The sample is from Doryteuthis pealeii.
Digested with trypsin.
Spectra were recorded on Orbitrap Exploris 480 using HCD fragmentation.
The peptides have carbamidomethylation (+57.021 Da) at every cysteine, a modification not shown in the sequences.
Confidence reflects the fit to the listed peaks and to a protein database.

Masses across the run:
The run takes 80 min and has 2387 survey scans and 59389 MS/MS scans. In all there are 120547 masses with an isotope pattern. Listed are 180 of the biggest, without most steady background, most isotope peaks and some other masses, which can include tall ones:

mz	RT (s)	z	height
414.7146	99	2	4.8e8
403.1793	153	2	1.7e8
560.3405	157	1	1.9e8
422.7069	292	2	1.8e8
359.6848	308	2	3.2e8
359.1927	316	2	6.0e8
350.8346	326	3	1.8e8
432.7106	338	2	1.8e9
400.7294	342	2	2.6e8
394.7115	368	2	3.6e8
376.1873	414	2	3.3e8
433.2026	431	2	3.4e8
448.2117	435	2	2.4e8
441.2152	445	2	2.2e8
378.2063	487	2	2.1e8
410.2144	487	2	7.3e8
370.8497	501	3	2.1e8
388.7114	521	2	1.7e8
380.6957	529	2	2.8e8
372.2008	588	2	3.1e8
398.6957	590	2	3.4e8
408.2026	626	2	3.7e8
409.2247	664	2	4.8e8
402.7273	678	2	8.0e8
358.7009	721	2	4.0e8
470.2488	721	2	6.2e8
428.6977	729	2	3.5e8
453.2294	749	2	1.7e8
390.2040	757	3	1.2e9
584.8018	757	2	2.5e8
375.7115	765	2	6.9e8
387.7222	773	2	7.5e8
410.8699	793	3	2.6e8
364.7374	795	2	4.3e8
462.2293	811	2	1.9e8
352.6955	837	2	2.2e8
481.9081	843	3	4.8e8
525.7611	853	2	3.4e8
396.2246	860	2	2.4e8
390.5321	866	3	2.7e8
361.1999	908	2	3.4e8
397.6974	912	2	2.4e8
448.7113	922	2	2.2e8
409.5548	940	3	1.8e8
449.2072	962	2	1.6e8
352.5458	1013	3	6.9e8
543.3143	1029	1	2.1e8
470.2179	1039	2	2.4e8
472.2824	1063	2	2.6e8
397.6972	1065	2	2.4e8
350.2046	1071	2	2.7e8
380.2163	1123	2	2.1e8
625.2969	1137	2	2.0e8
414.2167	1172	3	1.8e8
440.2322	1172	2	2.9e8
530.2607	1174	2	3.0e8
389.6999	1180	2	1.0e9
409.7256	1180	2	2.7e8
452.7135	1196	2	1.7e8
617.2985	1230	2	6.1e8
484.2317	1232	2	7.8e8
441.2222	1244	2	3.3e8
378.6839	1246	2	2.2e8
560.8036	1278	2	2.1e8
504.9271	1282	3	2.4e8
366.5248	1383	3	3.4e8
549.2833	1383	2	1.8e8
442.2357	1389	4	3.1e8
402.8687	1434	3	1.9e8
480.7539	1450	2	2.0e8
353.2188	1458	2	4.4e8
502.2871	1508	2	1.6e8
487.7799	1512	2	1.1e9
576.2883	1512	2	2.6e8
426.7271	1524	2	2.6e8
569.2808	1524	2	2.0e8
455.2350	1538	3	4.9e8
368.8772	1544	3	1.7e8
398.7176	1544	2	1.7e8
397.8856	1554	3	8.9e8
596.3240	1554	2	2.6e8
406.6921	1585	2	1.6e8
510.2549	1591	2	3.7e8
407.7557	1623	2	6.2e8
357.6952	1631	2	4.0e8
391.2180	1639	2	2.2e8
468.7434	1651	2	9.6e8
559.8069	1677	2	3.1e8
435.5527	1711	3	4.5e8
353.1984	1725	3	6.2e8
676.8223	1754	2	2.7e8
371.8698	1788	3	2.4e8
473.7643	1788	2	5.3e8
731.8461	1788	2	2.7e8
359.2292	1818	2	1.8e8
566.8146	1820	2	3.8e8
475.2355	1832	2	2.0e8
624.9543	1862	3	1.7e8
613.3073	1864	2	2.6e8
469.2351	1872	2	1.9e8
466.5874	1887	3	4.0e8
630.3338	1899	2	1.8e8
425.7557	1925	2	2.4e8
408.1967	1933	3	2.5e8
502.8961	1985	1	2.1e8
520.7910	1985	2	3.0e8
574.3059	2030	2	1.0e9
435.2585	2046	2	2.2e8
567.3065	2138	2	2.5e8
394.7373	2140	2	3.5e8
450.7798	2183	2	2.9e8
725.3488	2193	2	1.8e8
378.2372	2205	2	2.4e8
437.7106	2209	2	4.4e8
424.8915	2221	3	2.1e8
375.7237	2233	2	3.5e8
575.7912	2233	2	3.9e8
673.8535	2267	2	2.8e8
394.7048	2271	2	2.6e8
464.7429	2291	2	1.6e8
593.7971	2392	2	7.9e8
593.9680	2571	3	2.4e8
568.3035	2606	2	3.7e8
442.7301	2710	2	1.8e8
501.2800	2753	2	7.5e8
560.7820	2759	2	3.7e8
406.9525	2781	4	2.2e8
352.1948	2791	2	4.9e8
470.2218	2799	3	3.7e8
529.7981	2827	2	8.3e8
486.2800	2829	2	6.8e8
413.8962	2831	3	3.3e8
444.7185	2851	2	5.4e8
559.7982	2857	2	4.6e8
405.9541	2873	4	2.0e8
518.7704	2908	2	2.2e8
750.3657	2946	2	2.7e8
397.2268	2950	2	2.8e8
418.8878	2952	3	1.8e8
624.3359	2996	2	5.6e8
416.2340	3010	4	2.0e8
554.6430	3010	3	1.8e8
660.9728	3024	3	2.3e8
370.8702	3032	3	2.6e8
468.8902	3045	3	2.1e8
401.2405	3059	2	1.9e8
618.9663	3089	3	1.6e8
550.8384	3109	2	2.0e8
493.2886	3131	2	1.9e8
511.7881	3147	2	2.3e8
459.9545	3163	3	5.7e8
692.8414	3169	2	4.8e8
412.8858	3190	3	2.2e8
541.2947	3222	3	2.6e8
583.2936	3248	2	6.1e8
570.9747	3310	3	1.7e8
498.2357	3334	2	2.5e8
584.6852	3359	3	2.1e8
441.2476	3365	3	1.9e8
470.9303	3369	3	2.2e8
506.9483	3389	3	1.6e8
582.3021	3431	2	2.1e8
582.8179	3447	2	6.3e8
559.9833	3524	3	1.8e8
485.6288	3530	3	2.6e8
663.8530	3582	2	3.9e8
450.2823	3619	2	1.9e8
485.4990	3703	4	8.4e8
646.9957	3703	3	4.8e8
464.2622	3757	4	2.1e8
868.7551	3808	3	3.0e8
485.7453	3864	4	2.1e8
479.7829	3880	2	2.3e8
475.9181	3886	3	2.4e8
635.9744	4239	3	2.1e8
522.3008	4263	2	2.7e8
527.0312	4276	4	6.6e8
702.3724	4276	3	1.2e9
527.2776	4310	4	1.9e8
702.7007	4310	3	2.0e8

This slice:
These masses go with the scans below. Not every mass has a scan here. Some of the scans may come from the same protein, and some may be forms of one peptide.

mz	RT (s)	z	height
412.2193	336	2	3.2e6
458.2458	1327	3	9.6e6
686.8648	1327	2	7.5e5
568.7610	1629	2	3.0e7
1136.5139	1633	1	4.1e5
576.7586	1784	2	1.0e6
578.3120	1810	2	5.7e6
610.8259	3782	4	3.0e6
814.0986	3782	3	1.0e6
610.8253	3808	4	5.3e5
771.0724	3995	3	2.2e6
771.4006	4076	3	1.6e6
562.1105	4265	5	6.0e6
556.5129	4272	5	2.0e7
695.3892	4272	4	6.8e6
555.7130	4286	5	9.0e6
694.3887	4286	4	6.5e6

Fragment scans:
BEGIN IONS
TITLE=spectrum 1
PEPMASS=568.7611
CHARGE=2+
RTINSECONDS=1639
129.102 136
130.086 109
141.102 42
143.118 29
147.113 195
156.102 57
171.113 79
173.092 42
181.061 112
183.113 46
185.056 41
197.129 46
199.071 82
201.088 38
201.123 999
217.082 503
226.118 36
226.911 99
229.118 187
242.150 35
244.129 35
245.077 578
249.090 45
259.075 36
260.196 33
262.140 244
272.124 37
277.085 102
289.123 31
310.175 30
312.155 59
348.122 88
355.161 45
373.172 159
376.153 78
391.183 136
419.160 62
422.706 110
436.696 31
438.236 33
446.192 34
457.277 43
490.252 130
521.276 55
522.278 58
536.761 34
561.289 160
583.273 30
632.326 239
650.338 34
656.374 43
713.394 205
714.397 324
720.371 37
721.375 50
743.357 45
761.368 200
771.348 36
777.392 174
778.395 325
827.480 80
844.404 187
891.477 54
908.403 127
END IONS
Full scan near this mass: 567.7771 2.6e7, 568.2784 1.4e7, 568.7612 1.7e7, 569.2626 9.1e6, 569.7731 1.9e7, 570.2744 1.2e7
Best hit: DIM[Oxidation]EAAVEDK, secure
Protein: Sec1-like protein (O62547, Doryteuthis pealeii)
Peak identities: a2 at 201.123, internal-ED at 245.077, internal-ED-CO at 217.082, y2 at 262.140, y6 at 632.326, y7 at 761.368, y1 at 147.113, b2 at 229.118, y8-CH4SO at 844.404, y5 at 561.289, y3-H2O at 373.172, y1-H2O at 129.102, y3 at 391.183, y4 at 490.252, y8 at 908.403, y1-NH3 at 130.086, internal-M[Oxidation]E at 277.085, internal-M[Oxidation]EA at 348.122, internal-AV at 171.113, b3 at 376.153, internal-M[Oxidation]EAA at 419.160, b3-CH4SO at 312.155, y7-H2O at 743.357, internal-M[Oxidation]E-CO at 249.090, internal-EA-CO at 173.092, internal-EA at 201.088, internal-EAA at 272.124, internal-M[Oxidation]E-H2O at 259.075, y2-H2O at 244.129, internal-AAV at 242.150, parent-CH4SO²⁺ at 536.761, y8-NH3²⁺ at 446.192, b6-CH4SO at 583.273, internal-AV-CO at 143.118

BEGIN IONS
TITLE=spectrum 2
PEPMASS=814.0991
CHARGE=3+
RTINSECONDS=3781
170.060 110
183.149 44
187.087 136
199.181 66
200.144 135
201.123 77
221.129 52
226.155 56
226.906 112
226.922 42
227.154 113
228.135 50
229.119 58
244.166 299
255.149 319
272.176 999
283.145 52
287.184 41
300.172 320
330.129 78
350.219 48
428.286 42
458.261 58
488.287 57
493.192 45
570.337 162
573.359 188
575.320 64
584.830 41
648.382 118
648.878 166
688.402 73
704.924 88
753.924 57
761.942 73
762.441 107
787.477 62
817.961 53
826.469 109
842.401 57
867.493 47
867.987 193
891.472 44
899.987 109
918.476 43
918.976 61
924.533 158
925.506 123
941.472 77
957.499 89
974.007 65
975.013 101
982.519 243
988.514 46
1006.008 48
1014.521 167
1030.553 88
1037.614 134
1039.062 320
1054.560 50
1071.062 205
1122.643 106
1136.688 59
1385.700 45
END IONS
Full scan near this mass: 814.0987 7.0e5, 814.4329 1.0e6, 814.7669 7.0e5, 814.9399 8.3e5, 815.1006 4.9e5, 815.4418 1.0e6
Best hit: WIINDM[Oxidation]QN[Deamidated]LGVPIIQDGGRRK, uncertain / WIINDM[Oxidation]Q[Deamidated]NLGVPIIQDGGRRK, uncertain
These differ only in where the modification sits.
Protein: Sec1-like protein (O62547, Doryteuthis pealeii)
Peak identities (top candidate): a2 at 272.176, y19-CH4SO²⁺ at 1039.062, b2 at 300.172, y18-CH4SO²⁺ at 982.519, y19²⁺ at 1071.062, y16-CH4SO²⁺ at 867.987, y5 at 573.359, y18²⁺ at 1014.521, y12²⁺+i at 648.878, y10²⁺ at 570.337, y17-CH4SO²⁺ at 925.506, y12²⁺ at 648.382, y15²⁺ at 826.469, y16²⁺ at 899.987, y14²⁺ at 762.441, y10-NH3 at 1122.643, y17²⁺ at 957.499, y13²⁺ at 704.924, internal-N[Deamidated]L-CO at 201.123, internal-N[Deamidated]L at 229.119, y14-NH3²⁺ at 753.924, y15-NH3²⁺ at 817.961, internal-IN at 228.135, y18-NH3²⁺ at 1006.008, y16-NH3²⁺ at 891.472, y5²⁺ at 287.184

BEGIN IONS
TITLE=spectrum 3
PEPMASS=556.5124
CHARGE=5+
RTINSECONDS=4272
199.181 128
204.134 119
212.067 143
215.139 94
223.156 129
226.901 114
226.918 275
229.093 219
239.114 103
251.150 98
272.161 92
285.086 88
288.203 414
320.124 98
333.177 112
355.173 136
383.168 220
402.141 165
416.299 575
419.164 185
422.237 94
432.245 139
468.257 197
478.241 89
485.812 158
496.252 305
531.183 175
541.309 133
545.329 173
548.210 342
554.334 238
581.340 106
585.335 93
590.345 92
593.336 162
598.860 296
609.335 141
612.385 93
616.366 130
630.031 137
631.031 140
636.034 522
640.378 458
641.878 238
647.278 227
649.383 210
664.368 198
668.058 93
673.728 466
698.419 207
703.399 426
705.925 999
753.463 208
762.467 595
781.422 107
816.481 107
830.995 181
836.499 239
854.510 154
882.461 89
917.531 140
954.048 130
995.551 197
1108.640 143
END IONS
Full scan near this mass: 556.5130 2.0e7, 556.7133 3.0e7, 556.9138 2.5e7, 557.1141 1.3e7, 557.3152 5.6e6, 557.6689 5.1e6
Best hit: NNW[Trp->Kynurenin]EVILGSTHILTPEGLLRDLRK, probable
Protein: Sec1-like protein (O62547, Doryteuthis pealeii)
Peak identities: y12²⁺ at 705.925, y13²⁺ at 762.467, y3 at 416.299, y17³⁺ at 636.034, y18³⁺ at 673.728, y11-H2O²⁺ at 640.378, b4 at 548.210, y10²⁺ at 598.860, y14³⁺ at 554.334, b5 at 647.278, internal-GSTH at 383.168, b2 at 229.093, y11²⁺ at 649.383, y13-H2O²⁺ at 753.463, b3 at 419.164, y14²⁺ at 830.995, b4-NH3 at 531.183, b3-NH3 at 402.141, y8²⁺ at 485.812, b2-NH3 at 212.067, internal-HI-CO at 223.156, internal-TH at 239.114, internal-W[Trp->Kynurenin]E at 320.124, internal-HI at 251.150, internal-LT at 215.139, y10-NH3²⁺ at 590.345

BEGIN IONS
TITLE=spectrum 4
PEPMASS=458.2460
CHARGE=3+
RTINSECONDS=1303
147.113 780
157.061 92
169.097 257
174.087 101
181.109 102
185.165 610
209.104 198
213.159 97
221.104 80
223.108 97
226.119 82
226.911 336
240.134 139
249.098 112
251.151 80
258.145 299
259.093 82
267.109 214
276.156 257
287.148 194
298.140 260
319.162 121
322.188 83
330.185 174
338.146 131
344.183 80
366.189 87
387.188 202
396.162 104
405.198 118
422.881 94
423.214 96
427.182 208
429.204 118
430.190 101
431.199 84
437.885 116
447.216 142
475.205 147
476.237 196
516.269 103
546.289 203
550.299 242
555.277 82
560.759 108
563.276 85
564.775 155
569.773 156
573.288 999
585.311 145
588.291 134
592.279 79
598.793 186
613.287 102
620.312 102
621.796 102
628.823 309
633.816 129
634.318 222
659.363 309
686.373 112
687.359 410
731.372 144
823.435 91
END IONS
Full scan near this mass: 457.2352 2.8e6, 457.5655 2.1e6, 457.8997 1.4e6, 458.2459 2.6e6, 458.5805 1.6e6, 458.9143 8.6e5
Best hit: LVQ[Deamidated]HAHIPAEEK, secure
Protein: Sec1-like protein (O62547, Doryteuthis pealeii)
Peak identities: y5 at 573.288, y1 at 147.113, a2 at 185.165, b6 at 687.359, a6 at 659.363, y2-H2O at 258.145, internal-PAE at 298.140, internal-PA at 169.097, y2 at 276.156, b5 at 550.299, internal-Q[Deamidated]H at 267.109, internal-PAEE at 427.182, y3-H2O at 387.188, internal-HA at 209.104, y4 at 476.237, y5²⁺ at 287.148, internal-Q[Deamidated]HAH at 475.205, b4²⁺ at 240.134, internal-Q[Deamidated]HA at 338.146, y3 at 405.198, y6 at 686.373, y9²⁺ at 516.269, internal-HA-CO at 181.109, b2 at 213.159, y7 at 823.435, internal-AHI at 322.188, internal-EE at 259.093, y5-H2O at 555.277, internal-HI at 251.151, b6²⁺ at 344.183

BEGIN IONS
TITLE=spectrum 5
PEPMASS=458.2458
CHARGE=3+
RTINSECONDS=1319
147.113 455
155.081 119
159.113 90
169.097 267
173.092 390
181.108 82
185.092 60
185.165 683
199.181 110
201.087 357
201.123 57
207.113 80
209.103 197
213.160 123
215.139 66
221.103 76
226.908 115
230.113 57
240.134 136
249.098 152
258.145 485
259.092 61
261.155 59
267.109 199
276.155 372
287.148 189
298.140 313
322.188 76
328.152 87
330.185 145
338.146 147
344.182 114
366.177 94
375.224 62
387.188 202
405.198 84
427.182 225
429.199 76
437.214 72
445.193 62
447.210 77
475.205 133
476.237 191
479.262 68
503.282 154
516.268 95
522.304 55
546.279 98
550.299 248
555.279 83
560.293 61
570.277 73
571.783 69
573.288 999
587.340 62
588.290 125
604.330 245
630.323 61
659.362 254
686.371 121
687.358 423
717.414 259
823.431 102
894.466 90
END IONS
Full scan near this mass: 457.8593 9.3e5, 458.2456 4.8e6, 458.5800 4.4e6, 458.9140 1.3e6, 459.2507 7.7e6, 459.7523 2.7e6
The same precursor as scan 4 and at about the same time. Recurring here: that scan's y2, y3, y4, y5, y5²⁺, y6, y7 and y9²⁺.
Best hit: LVQ[Deamidated]HAHIPAEEK, secure
Protein: Sec1-like protein (O62547, Doryteuthis pealeii)
Peak identities: y5 at 573.288, a2 at 185.165, y2-H2O at 258.145, y1 at 147.113, b6 at 687.358, internal-AE-CO at 173.092, y2 at 276.155, internal-AE at 201.087, internal-PAE at 298.140, internal-PA at 169.097, a6 at 659.362, b5 at 550.299, internal-PAEE at 427.182, y3-H2O at 387.188, internal-Q[Deamidated]H at 267.109, internal-HA at 209.103, y4 at 476.237, y5²⁺ at 287.148, internal-Q[Deamidated]HA at 338.146, b4²⁺ at 240.134, internal-Q[Deamidated]HAH at 475.205, b2 at 213.160, y6 at 686.371, b6²⁺ at 344.182, y7 at 823.431, y9²⁺ at 516.268, internal-VQ[Deamidated]H at 366.177, y8 at 894.466, y3 at 405.198, y5-H2O at 555.279, internal-HA-CO at 181.108, internal-AHI at 322.188, internal-VQ[Deamidated]HA at 437.214, y10-H2O²⁺ at 571.783, b4 at 479.262, internal-EE at 259.092, y11²⁺ at 630.323, a5 at 522.304

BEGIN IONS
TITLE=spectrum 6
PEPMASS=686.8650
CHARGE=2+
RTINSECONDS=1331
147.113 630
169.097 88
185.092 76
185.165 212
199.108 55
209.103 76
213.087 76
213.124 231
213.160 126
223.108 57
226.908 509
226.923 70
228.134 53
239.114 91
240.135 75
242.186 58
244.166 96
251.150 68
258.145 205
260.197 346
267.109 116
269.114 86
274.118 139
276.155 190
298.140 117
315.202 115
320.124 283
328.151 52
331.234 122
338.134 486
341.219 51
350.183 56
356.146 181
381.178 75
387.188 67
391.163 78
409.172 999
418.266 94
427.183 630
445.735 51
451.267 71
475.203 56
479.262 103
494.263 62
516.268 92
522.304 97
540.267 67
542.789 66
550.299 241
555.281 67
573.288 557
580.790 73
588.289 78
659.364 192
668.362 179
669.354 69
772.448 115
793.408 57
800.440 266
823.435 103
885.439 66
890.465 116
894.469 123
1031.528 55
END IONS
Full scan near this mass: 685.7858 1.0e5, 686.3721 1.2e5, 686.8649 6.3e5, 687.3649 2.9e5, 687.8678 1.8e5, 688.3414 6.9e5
The same neutral mass as scan 5, at another charge and at about the same time. The peaks in common include scan 5's b4, b5, y1, y2, y5, y7, y8 and y9²⁺.
Best hit: LVQ[Deamidated]HAHIPAEEK, secure
Protein: Sec1-like protein (O62547, Doryteuthis pealeii)
Peak identities: internal-PAEE at 427.183, y1 at 147.113, y5 at 573.288, b7 at 800.440, b5 at 550.299, a2 at 185.165, y2-H2O at 258.145, y2 at 276.155, y6-H2O at 668.362, b2 at 213.160, y8 at 894.469, internal-PAE at 298.140, a7 at 772.448, y7 at 823.435, b4 at 479.262, a5 at 522.304, y9²⁺ at 516.268, y10²⁺ at 580.790, a4 at 451.267, b6-H2O at 669.354, y5-H2O at 555.281, y3-H2O at 387.188, internal-Q[Deamidated]HAH at 475.203, y9 at 1031.528

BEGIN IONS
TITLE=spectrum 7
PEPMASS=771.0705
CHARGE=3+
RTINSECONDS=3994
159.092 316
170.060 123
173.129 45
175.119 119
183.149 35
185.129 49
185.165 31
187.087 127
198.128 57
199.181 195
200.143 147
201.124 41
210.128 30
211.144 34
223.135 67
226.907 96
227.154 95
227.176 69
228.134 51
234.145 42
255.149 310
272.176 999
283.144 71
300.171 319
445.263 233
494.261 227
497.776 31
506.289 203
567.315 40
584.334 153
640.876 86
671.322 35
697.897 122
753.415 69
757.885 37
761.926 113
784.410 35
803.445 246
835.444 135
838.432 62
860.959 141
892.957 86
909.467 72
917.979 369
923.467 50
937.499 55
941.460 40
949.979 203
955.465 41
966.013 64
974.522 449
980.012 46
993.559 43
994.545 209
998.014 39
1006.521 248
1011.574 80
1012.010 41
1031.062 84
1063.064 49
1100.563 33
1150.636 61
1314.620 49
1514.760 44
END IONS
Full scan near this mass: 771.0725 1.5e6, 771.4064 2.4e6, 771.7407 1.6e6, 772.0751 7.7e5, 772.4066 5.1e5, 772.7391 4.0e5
Best hit: WIINDM[Oxidation]QNLGVPIIQDGGRR, secure
Protein: Sec1-like protein (O62547, Doryteuthis pealeii)
Peak identities: a2 at 272.176, y18-CH4SO²⁺ at 974.522, y17-CH4SO²⁺ at 917.979, b2 at 300.171, imm. W at 159.092, y18²⁺ at 1006.521, y15-CH4SO²⁺ at 803.445, y4 at 445.263, y9-NH3 at 994.545, y17²⁺ at 949.979, y9²⁺ at 506.289, internal-II-CO at 199.181, y11²⁺ at 584.334, y16-CH4SO²⁺ at 860.959, y15²⁺ at 835.444, y13²⁺ at 697.897, y1 at 175.119, y14²⁺ at 761.926, y16²⁺ at 892.957, y12²⁺ at 640.876, y19-CH4SO²⁺ at 1031.062, y9 at 1011.574, internal-II at 227.176, y14-NH3²⁺ at 753.415, y4²⁺ at 223.135, y11-NH3 at 1150.636, internal-IN at 228.134, y19²⁺ at 1063.064, y9-H2O at 993.559, y17-NH3²⁺ at 941.460, internal-PIIQD at 567.315, y18-NH3²⁺ at 998.014, y6-NH3 at 671.322, y7-NH3 at 784.410, internal-PI-CO at 183.149, internal-PI at 211.144, y9-NH3²⁺ at 497.776

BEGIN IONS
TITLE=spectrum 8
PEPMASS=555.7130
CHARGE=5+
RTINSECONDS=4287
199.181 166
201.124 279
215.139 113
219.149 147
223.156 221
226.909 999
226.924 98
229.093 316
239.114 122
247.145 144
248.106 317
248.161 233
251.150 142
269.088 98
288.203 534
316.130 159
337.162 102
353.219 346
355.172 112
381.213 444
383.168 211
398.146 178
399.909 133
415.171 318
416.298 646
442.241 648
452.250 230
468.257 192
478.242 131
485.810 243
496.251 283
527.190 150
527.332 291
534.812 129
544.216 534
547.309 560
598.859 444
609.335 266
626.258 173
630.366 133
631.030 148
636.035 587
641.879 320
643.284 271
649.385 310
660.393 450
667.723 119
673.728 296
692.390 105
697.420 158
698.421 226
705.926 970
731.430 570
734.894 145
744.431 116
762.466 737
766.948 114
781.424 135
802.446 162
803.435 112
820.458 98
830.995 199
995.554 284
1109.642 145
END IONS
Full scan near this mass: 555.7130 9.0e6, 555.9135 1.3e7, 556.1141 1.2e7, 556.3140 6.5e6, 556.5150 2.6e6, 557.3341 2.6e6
Relative to scan 3, this peptide measures about 4.00 Da lighter. Recurring here: that scan's y8²⁺, y10²⁺, y11²⁺, y12²⁺, y13²⁺, y14²⁺, y17³⁺ and y18³⁺. Shifted by that mass: scan 3's b3 to 415.171, b4 to 544.216, b5 to 643.284.
Best hit: NNWEVILGSTHILTPEGLLRDLRK, secure
Protein: Sec1-like protein (O62547, Doryteuthis pealeii)
Peak identities: y12²⁺ at 705.926, y13²⁺ at 762.466, y3 at 416.298, y17³⁺ at 636.035, b4 at 544.216, y10²⁺ at 598.859, b3 at 415.171, b2 at 229.093, y11²⁺ at 649.385, y18³⁺ at 673.728, b5 at 643.284, y8²⁺ at 485.810, internal-GSTH at 383.168, y14²⁺ at 830.995, b3-NH3 at 398.146, b5-NH3 at 626.258, b4-NH3 at 527.190

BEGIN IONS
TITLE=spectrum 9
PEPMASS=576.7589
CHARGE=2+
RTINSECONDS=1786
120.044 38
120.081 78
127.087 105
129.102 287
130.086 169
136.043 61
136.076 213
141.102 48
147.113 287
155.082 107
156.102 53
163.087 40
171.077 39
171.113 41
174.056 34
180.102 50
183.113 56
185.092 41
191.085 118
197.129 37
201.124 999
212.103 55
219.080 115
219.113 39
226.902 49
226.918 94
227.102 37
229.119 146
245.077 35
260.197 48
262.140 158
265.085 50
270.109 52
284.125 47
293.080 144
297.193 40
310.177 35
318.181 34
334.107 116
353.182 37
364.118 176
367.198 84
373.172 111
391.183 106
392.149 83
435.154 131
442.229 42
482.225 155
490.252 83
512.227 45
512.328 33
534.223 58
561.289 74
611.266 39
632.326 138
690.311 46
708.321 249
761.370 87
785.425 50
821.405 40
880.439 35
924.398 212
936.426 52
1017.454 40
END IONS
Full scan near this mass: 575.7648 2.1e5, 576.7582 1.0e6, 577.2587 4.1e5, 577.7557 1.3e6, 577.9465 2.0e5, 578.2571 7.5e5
Compared with scan 1, this peptide measures about 16.00 Da heavier. Recurring here: scan 1's b2, y1, y2, y3, y4, y5, y6 and y7. Moved by the same mass: scan 1's b3 to 392.149, y8 to 924.398.
Best hit: DIM[Dioxidation]EAAVEDK, probable
Protein: Sec1-like protein (O62547, Doryteuthis pealeii)
Peak identities: a2 at 201.124, y1 at 147.113, y1-H2O at 129.102, y8 at 924.398, internal-M[Dioxidation]EA at 364.118, y1-NH3 at 130.086, y2 at 262.140, b2 at 229.119, internal-M[Dioxidation]E at 293.080, y6 at 632.326, internal-M[Dioxidation]EAA at 435.154, y3-H2O at 373.172, y3 at 391.183, y7 at 761.370, y4 at 490.252, b3 at 392.149, y5 at 561.289, internal-M[Dioxidation]E-CO at 265.085, internal-AV at 171.113, internal-ED at 245.077

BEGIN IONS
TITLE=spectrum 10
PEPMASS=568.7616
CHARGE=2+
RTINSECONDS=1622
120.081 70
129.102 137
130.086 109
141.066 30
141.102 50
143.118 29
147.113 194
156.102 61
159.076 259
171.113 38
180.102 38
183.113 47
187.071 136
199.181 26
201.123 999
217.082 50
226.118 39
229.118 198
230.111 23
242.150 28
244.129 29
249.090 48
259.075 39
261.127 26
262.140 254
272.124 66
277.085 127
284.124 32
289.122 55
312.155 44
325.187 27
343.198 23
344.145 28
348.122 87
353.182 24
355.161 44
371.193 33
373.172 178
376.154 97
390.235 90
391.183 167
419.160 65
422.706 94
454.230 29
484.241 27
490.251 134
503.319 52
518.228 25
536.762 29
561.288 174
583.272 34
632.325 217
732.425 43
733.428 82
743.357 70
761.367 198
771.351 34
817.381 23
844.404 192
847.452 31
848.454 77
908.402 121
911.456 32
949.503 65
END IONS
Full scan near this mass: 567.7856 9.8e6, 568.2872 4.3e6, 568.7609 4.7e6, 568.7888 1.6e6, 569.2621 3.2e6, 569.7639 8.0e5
Same precursor as scan 1 and at about the same time. Recurring here: scan 1's y1, y2, y3, y4, y5, y6, y7 and y8.
Best hit: DIM[Oxidation]EAAVEDK, secure
Protein: Sec1-like protein (O62547, Doryteuthis pealeii)
Peak identities: a2 at 201.123, y2 at 262.140, y6 at 632.325, b2 at 229.118, y7 at 761.367, y1 at 147.113, y8-CH4SO at 844.404, y3-H2O at 373.172, y5 at 561.288, y3 at 391.183, y1-H2O at 129.102, y4 at 490.251, internal-M[Oxidation]E at 277.085, y8 at 908.402, y1-NH3 at 130.086, b3 at 376.154, internal-M[Oxidation]EA at 348.122, y7-H2O at 743.357, internal-EAA at 272.124, internal-M[Oxidation]EAA at 419.160, internal-M[Oxidation]E-CO at 249.090, b3-CH4SO at 312.155, internal-M[Oxidation]E-H2O at 259.075, internal-AV at 171.113, b6-CH4SO at 583.272, internal-EAAV at 371.193, internal-AV-CO at 143.118, y2-H2O at 244.129, parent-CH4SO²⁺ at 536.762, internal-AAV at 242.150, internal-VED at 344.145, internal-IM[Oxidation] at 261.127

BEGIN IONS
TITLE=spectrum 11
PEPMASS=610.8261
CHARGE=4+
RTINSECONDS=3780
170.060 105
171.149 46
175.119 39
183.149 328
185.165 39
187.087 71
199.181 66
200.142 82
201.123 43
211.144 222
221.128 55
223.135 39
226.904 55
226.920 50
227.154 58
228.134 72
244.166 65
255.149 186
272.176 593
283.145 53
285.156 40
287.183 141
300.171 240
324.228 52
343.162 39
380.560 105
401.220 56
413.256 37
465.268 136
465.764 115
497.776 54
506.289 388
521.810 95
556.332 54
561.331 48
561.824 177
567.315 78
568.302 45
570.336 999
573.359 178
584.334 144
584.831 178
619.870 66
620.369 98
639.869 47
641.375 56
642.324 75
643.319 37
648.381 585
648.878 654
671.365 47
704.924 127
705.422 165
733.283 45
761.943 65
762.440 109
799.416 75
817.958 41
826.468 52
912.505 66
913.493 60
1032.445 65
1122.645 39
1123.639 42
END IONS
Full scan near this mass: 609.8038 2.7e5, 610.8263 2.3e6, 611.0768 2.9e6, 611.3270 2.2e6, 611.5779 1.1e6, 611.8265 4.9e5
Against scan 7, the neutral mass is about 129.09 Da heavier. Shared peaks include scan 7's b2. Shifted by that mass, divided by the ion's charge: that scan's y13²⁺ to 762.440 (y14²⁺ here), y14²⁺ to 826.468 (y15²⁺ here).
Best hit: WIINDM[Oxidation]QN[Deamidated]LGVPIIQDGGRRK, uncertain / WIINDM[Oxidation]Q[Deamidated]NLGVPIIQDGGRRK, uncertain
These differ only in where the modification sits.
Protein: Sec1-like protein (O62547, Doryteuthis pealeii)
Peak identities (top candidate): y10²⁺ at 570.336, y12²⁺+i at 648.878, a2 at 272.176, y12²⁺ at 648.381, internal-PI-CO at 183.149, b2 at 300.171, internal-PI at 211.144, y5 at 573.359, y10-NH3²⁺ at 561.824, y13²⁺+i at 705.422, y5²⁺ at 287.183, y8²⁺ at 465.268, y13²⁺ at 704.924, y14²⁺ at 762.440, y10³⁺ at 380.560, y11²⁺+i at 620.369, y9²⁺ at 521.810, internal-PIIQD at 567.315, y7-NH3 at 799.416, b5 at 642.324, internal-IN at 228.134, y11²⁺ at 619.870, y8-NH3 at 912.505, b8 at 1032.445, y5-NH3 at 556.332, y15²⁺ at 826.468, internal-PII at 324.228, y10-H2O²⁺ at 561.331, y6-NH3 at 671.365, y12-NH3²⁺ at 639.869, y10-NH3+i at 1123.639, y15-NH3²⁺ at 817.958, internal-IND at 343.162, y10-NH3 at 1122.645, b3 at 413.256

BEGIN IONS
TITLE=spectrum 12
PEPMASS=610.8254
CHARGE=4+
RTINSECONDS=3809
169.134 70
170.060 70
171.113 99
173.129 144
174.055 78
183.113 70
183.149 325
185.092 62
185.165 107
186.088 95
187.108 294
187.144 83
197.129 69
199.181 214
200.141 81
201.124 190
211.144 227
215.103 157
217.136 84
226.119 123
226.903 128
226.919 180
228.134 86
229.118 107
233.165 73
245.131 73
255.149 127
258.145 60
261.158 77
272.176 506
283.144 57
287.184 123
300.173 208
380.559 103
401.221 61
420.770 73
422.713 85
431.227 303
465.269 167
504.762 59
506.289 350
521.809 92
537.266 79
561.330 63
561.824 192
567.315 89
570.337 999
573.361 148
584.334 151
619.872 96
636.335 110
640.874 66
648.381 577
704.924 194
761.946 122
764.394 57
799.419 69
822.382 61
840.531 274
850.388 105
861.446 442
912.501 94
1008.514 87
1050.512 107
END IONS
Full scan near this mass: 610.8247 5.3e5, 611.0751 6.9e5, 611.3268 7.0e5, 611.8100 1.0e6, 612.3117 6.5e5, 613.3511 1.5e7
Best hit: WIIN[Deamidated]DM[Oxidation]QNLGVPIIQDGGRRK, favoured / WIINDM[Oxidation]Q[Deamidated]NLGVPIIQDGGRRK, outside chance
Protein: Sec1-like protein (O62547, Doryteuthis pealeii)
Peak identities (top candidate): y10²⁺ at 570.337, y12²⁺ at 648.381, a2 at 272.176, b2 at 300.173, y13²⁺ at 704.924, y10-NH3²⁺ at 561.824, y8²⁺ at 465.269, y5 at 573.361, y5²⁺ at 287.184, y14²⁺ at 761.946, y10³⁺ at 380.559, y11²⁺ at 619.872, y8-NH3 at 912.501, y9²⁺ at 521.809, internal-PIIQD at 567.315, y7-NH3 at 799.419, y10-H2O²⁺ at 561.330

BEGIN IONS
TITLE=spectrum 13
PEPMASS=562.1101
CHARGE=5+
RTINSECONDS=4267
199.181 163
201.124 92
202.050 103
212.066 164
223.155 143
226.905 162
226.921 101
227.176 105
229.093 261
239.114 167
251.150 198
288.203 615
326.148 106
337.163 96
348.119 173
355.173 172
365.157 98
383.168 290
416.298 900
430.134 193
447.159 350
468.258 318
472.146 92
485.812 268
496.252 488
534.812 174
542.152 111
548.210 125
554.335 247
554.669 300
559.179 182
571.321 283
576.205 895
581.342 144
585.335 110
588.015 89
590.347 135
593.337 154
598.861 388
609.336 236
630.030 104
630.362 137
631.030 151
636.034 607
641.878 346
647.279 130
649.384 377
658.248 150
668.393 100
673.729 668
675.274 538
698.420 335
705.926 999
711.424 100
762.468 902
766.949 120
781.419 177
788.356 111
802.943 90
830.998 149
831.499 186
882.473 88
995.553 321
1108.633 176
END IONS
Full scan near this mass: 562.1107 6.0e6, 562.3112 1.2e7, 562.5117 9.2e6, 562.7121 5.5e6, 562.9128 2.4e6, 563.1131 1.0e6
Against scan 8, this peptide measures about 31.99 Da heavier. The peaks in common include scan 8's y8²⁺, y10²⁺, y11²⁺, y12²⁺, y13²⁺, y14²⁺, y17³⁺ and y18³⁺. Moved by the same mass: that scan's b3 to 447.159, b4 to 576.205, b5 to 675.274.
Best hit: NNW[Dioxidation]EVILGSTHILTPEGLLRDLRK, probable
Protein: Sec1-like protein (O62547, Doryteuthis pealeii)
Peak identities: y12²⁺ at 705.926, y13²⁺ at 762.468, y3 at 416.298, b4 at 576.205, y18³⁺ at 673.729, y17³⁺ at 636.034, b5 at 675.274, y10²⁺ at 598.861, y11²⁺ at 649.384, b3 at 447.159, y14³⁺+i at 554.669, internal-GSTH at 383.168, y8²⁺ at 485.812, b2 at 229.093, y14³⁺ at 554.335, internal-HI at 251.150, b3-NH3 at 430.134, y14²⁺+i at 831.499, b4-NH3 at 559.179, internal-W[Dioxidation]E at 348.119, internal-TH at 239.114, b2-NH3 at 212.066, internal-IL-CO at 199.181, b5-NH3 at 658.248, y14²⁺ at 830.998, internal-HI-CO at 223.155, y10-NH3²⁺ at 590.347, a5 at 647.279, a4 at 548.210, b6 at 788.356, internal-STH at 326.148, internal-IL at 227.176, y19³⁺ at 711.424, y15³⁺ at 588.015

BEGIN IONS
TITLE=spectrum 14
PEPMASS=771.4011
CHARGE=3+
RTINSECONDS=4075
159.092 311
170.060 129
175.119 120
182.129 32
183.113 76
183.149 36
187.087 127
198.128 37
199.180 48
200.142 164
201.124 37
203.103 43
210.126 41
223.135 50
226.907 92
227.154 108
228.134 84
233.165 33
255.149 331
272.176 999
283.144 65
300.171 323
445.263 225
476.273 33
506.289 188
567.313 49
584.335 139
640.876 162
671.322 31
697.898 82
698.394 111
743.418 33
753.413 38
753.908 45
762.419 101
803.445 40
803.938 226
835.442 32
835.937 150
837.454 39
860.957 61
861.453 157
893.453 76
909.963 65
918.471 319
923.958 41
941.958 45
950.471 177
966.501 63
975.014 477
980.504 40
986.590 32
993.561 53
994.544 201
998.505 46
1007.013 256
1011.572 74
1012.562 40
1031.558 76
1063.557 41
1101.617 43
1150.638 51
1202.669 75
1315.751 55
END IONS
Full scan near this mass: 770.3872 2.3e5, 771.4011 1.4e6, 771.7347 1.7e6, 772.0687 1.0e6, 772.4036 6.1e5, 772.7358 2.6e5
Compared with scan 7, this peptide measures about 0.99 Da heavier. Shared peaks include that scan's y1, y4, y4²⁺, y9, y9²⁺, y11²⁺, y12²⁺ and y13²⁺. Shifted by that mass, divided by the ion's charge: scan 7's y14²⁺ to 762.419, y15²⁺ to 835.937, y16²⁺ to 893.453, y17²⁺ to 950.471, y18²⁺ to 1007.013.
Best hit: WIINDM[Oxidation]Q[Deamidated]NLGVPIIQDGGRR, uncertain / WIINDM[Oxidation]QN[Deamidated]LGVPIIQDGGRR, uncertain
These differ only in where the modification sits.
Protein: Sec1-like protein (O62547, Doryteuthis pealeii)
Peak identities (top candidate): a2 at 272.176, y18-CH4SO²⁺ at 975.014, b2 at 300.171, y17-CH4SO²⁺ at 918.471, imm. W at 159.092, y18²⁺ at 1007.013, y15-CH4SO²⁺ at 803.938, y4 at 445.263, y9-NH3 at 994.544, y9²⁺ at 506.289, y17²⁺ at 950.471, y12²⁺ at 640.876, y16-CH4SO²⁺ at 861.453, y15²⁺ at 835.937, y11²⁺ at 584.335, y1 at 175.119, y13²⁺+i at 698.394, y14²⁺ at 762.419, internal-IN at 228.134, y13²⁺ at 697.898, y19-CH4SO²⁺ at 1031.558, y16²⁺ at 893.453, y9 at 1011.572, y9-H2O at 993.561, y11-NH3 at 1150.638, y4²⁺ at 223.135, internal-PIIQD at 567.313, y18-NH3²⁺ at 998.505, y17-NH3²⁺ at 941.958, y14-NH3²⁺ at 753.908, y19²⁺ at 1063.557, y14-H2O²⁺ at 753.413, y6-NH3 at 671.322

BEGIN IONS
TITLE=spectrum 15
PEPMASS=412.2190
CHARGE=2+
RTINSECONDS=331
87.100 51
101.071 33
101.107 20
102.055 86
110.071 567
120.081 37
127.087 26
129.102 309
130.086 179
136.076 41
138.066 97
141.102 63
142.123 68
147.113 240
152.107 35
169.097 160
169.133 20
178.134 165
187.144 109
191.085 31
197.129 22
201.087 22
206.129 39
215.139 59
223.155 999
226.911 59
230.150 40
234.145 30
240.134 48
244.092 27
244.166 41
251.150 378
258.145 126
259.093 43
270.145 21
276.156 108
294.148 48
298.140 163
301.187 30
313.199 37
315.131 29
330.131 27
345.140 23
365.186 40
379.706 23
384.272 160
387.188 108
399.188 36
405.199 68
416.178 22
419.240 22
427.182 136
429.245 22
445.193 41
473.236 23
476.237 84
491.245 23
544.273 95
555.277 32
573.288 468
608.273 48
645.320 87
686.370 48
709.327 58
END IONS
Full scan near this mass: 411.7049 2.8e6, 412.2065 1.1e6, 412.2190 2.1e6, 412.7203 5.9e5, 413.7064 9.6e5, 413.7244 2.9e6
Relative to scan 6, this peptide measures about 549.29 Da lighter. The peaks in common include scan 6's y1, y2 and y5. Shifted by that mass: scan 6's b7 to 251.150 (b2 here).
Best hit: HIPAEEK, secure
Protein: Sec1-like protein (O62547, Doryteuthis pealeii)
Peak identities: a2 at 223.155, imm. H at 110.071, y5 at 573.288, b2 at 251.150, y1-H2O at 129.102, y1 at 147.113, y1-NH3 at 130.086, internal-PAE at 298.140, internal-PA at 169.097, internal-PAEE at 427.182, y2-H2O at 258.145, y3-H2O at 387.188, y2 at 276.156, imm. E at 102.055, y4 at 476.237, y3 at 405.199, internal-PA-CO at 141.102, y6 at 686.370, internal-EE at 259.093, y5-H2O at 555.277, internal-AEE at 330.131, b4 at 419.240, internal-AE at 201.087, imm. K at 101.107

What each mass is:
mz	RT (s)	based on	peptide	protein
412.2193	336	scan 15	HIPAEEK	Sec1-like protein (O62547)
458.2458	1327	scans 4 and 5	LVQ[Deamidated]HAHIPAEEK	Sec1-like protein (O62547)
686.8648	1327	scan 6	LVQ[Deamidated]HAHIPAEEK	Sec1-like protein (O62547)
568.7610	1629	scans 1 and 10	DIM[Oxidation]EAAVEDK	Sec1-like protein (O62547)
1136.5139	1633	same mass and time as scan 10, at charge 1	DIM[Oxidation]EAAVEDK	Sec1-like protein (O62547)
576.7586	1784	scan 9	DIM[Dioxidation]EAAVEDK	Sec1-like protein (O62547)
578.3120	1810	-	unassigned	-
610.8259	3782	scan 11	WIINDM[Oxidation]QN[Deamidated]LGVPIIQDGGRRK (site uncertain)	Sec1-like protein (O62547)
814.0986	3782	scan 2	WIINDM[Oxidation]QN[Deamidated]LGVPIIQDGGRRK (site uncertain)	Sec1-like protein (O62547)
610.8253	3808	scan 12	WIIN[Deamidated]DM[Oxidation]QNLGVPIIQDGGRRK (uncertain)	Sec1-like protein (O62547)
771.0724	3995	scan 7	WIINDM[Oxidation]QNLGVPIIQDGGRR	Sec1-like protein (O62547)
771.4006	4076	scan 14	WIINDM[Oxidation]Q[Deamidated]NLGVPIIQDGGRR (site uncertain)	Sec1-like protein (O62547)
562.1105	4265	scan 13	NNW[Dioxidation]EVILGSTHILTPEGLLRDLRK	Sec1-like protein (O62547)
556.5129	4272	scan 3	NNW[Trp->Kynurenin]EVILGSTHILTPEGLLRDLRK	Sec1-like protein (O62547)
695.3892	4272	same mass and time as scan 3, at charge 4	NNW[Trp->Kynurenin]EVILGSTHILTPEGLLRDLRK	Sec1-like protein (O62547)
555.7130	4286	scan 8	NNWEVILGSTHILTPEGLLRDLRK	Sec1-like protein (O62547)
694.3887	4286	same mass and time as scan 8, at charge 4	NNWEVILGSTHILTPEGLLRDLRK	Sec1-like protein (O62547)

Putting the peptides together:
- Scans 1, 2, 3, 4, 5, 6, 7, 8, 9, 10, 11, 12, 13, 14 and 15: 6 peptides of Sec1-like protein (O62547, Doryteuthis pealeii). These scans cover residues 424-456, 486-495 and 564-587 of its 591 residues.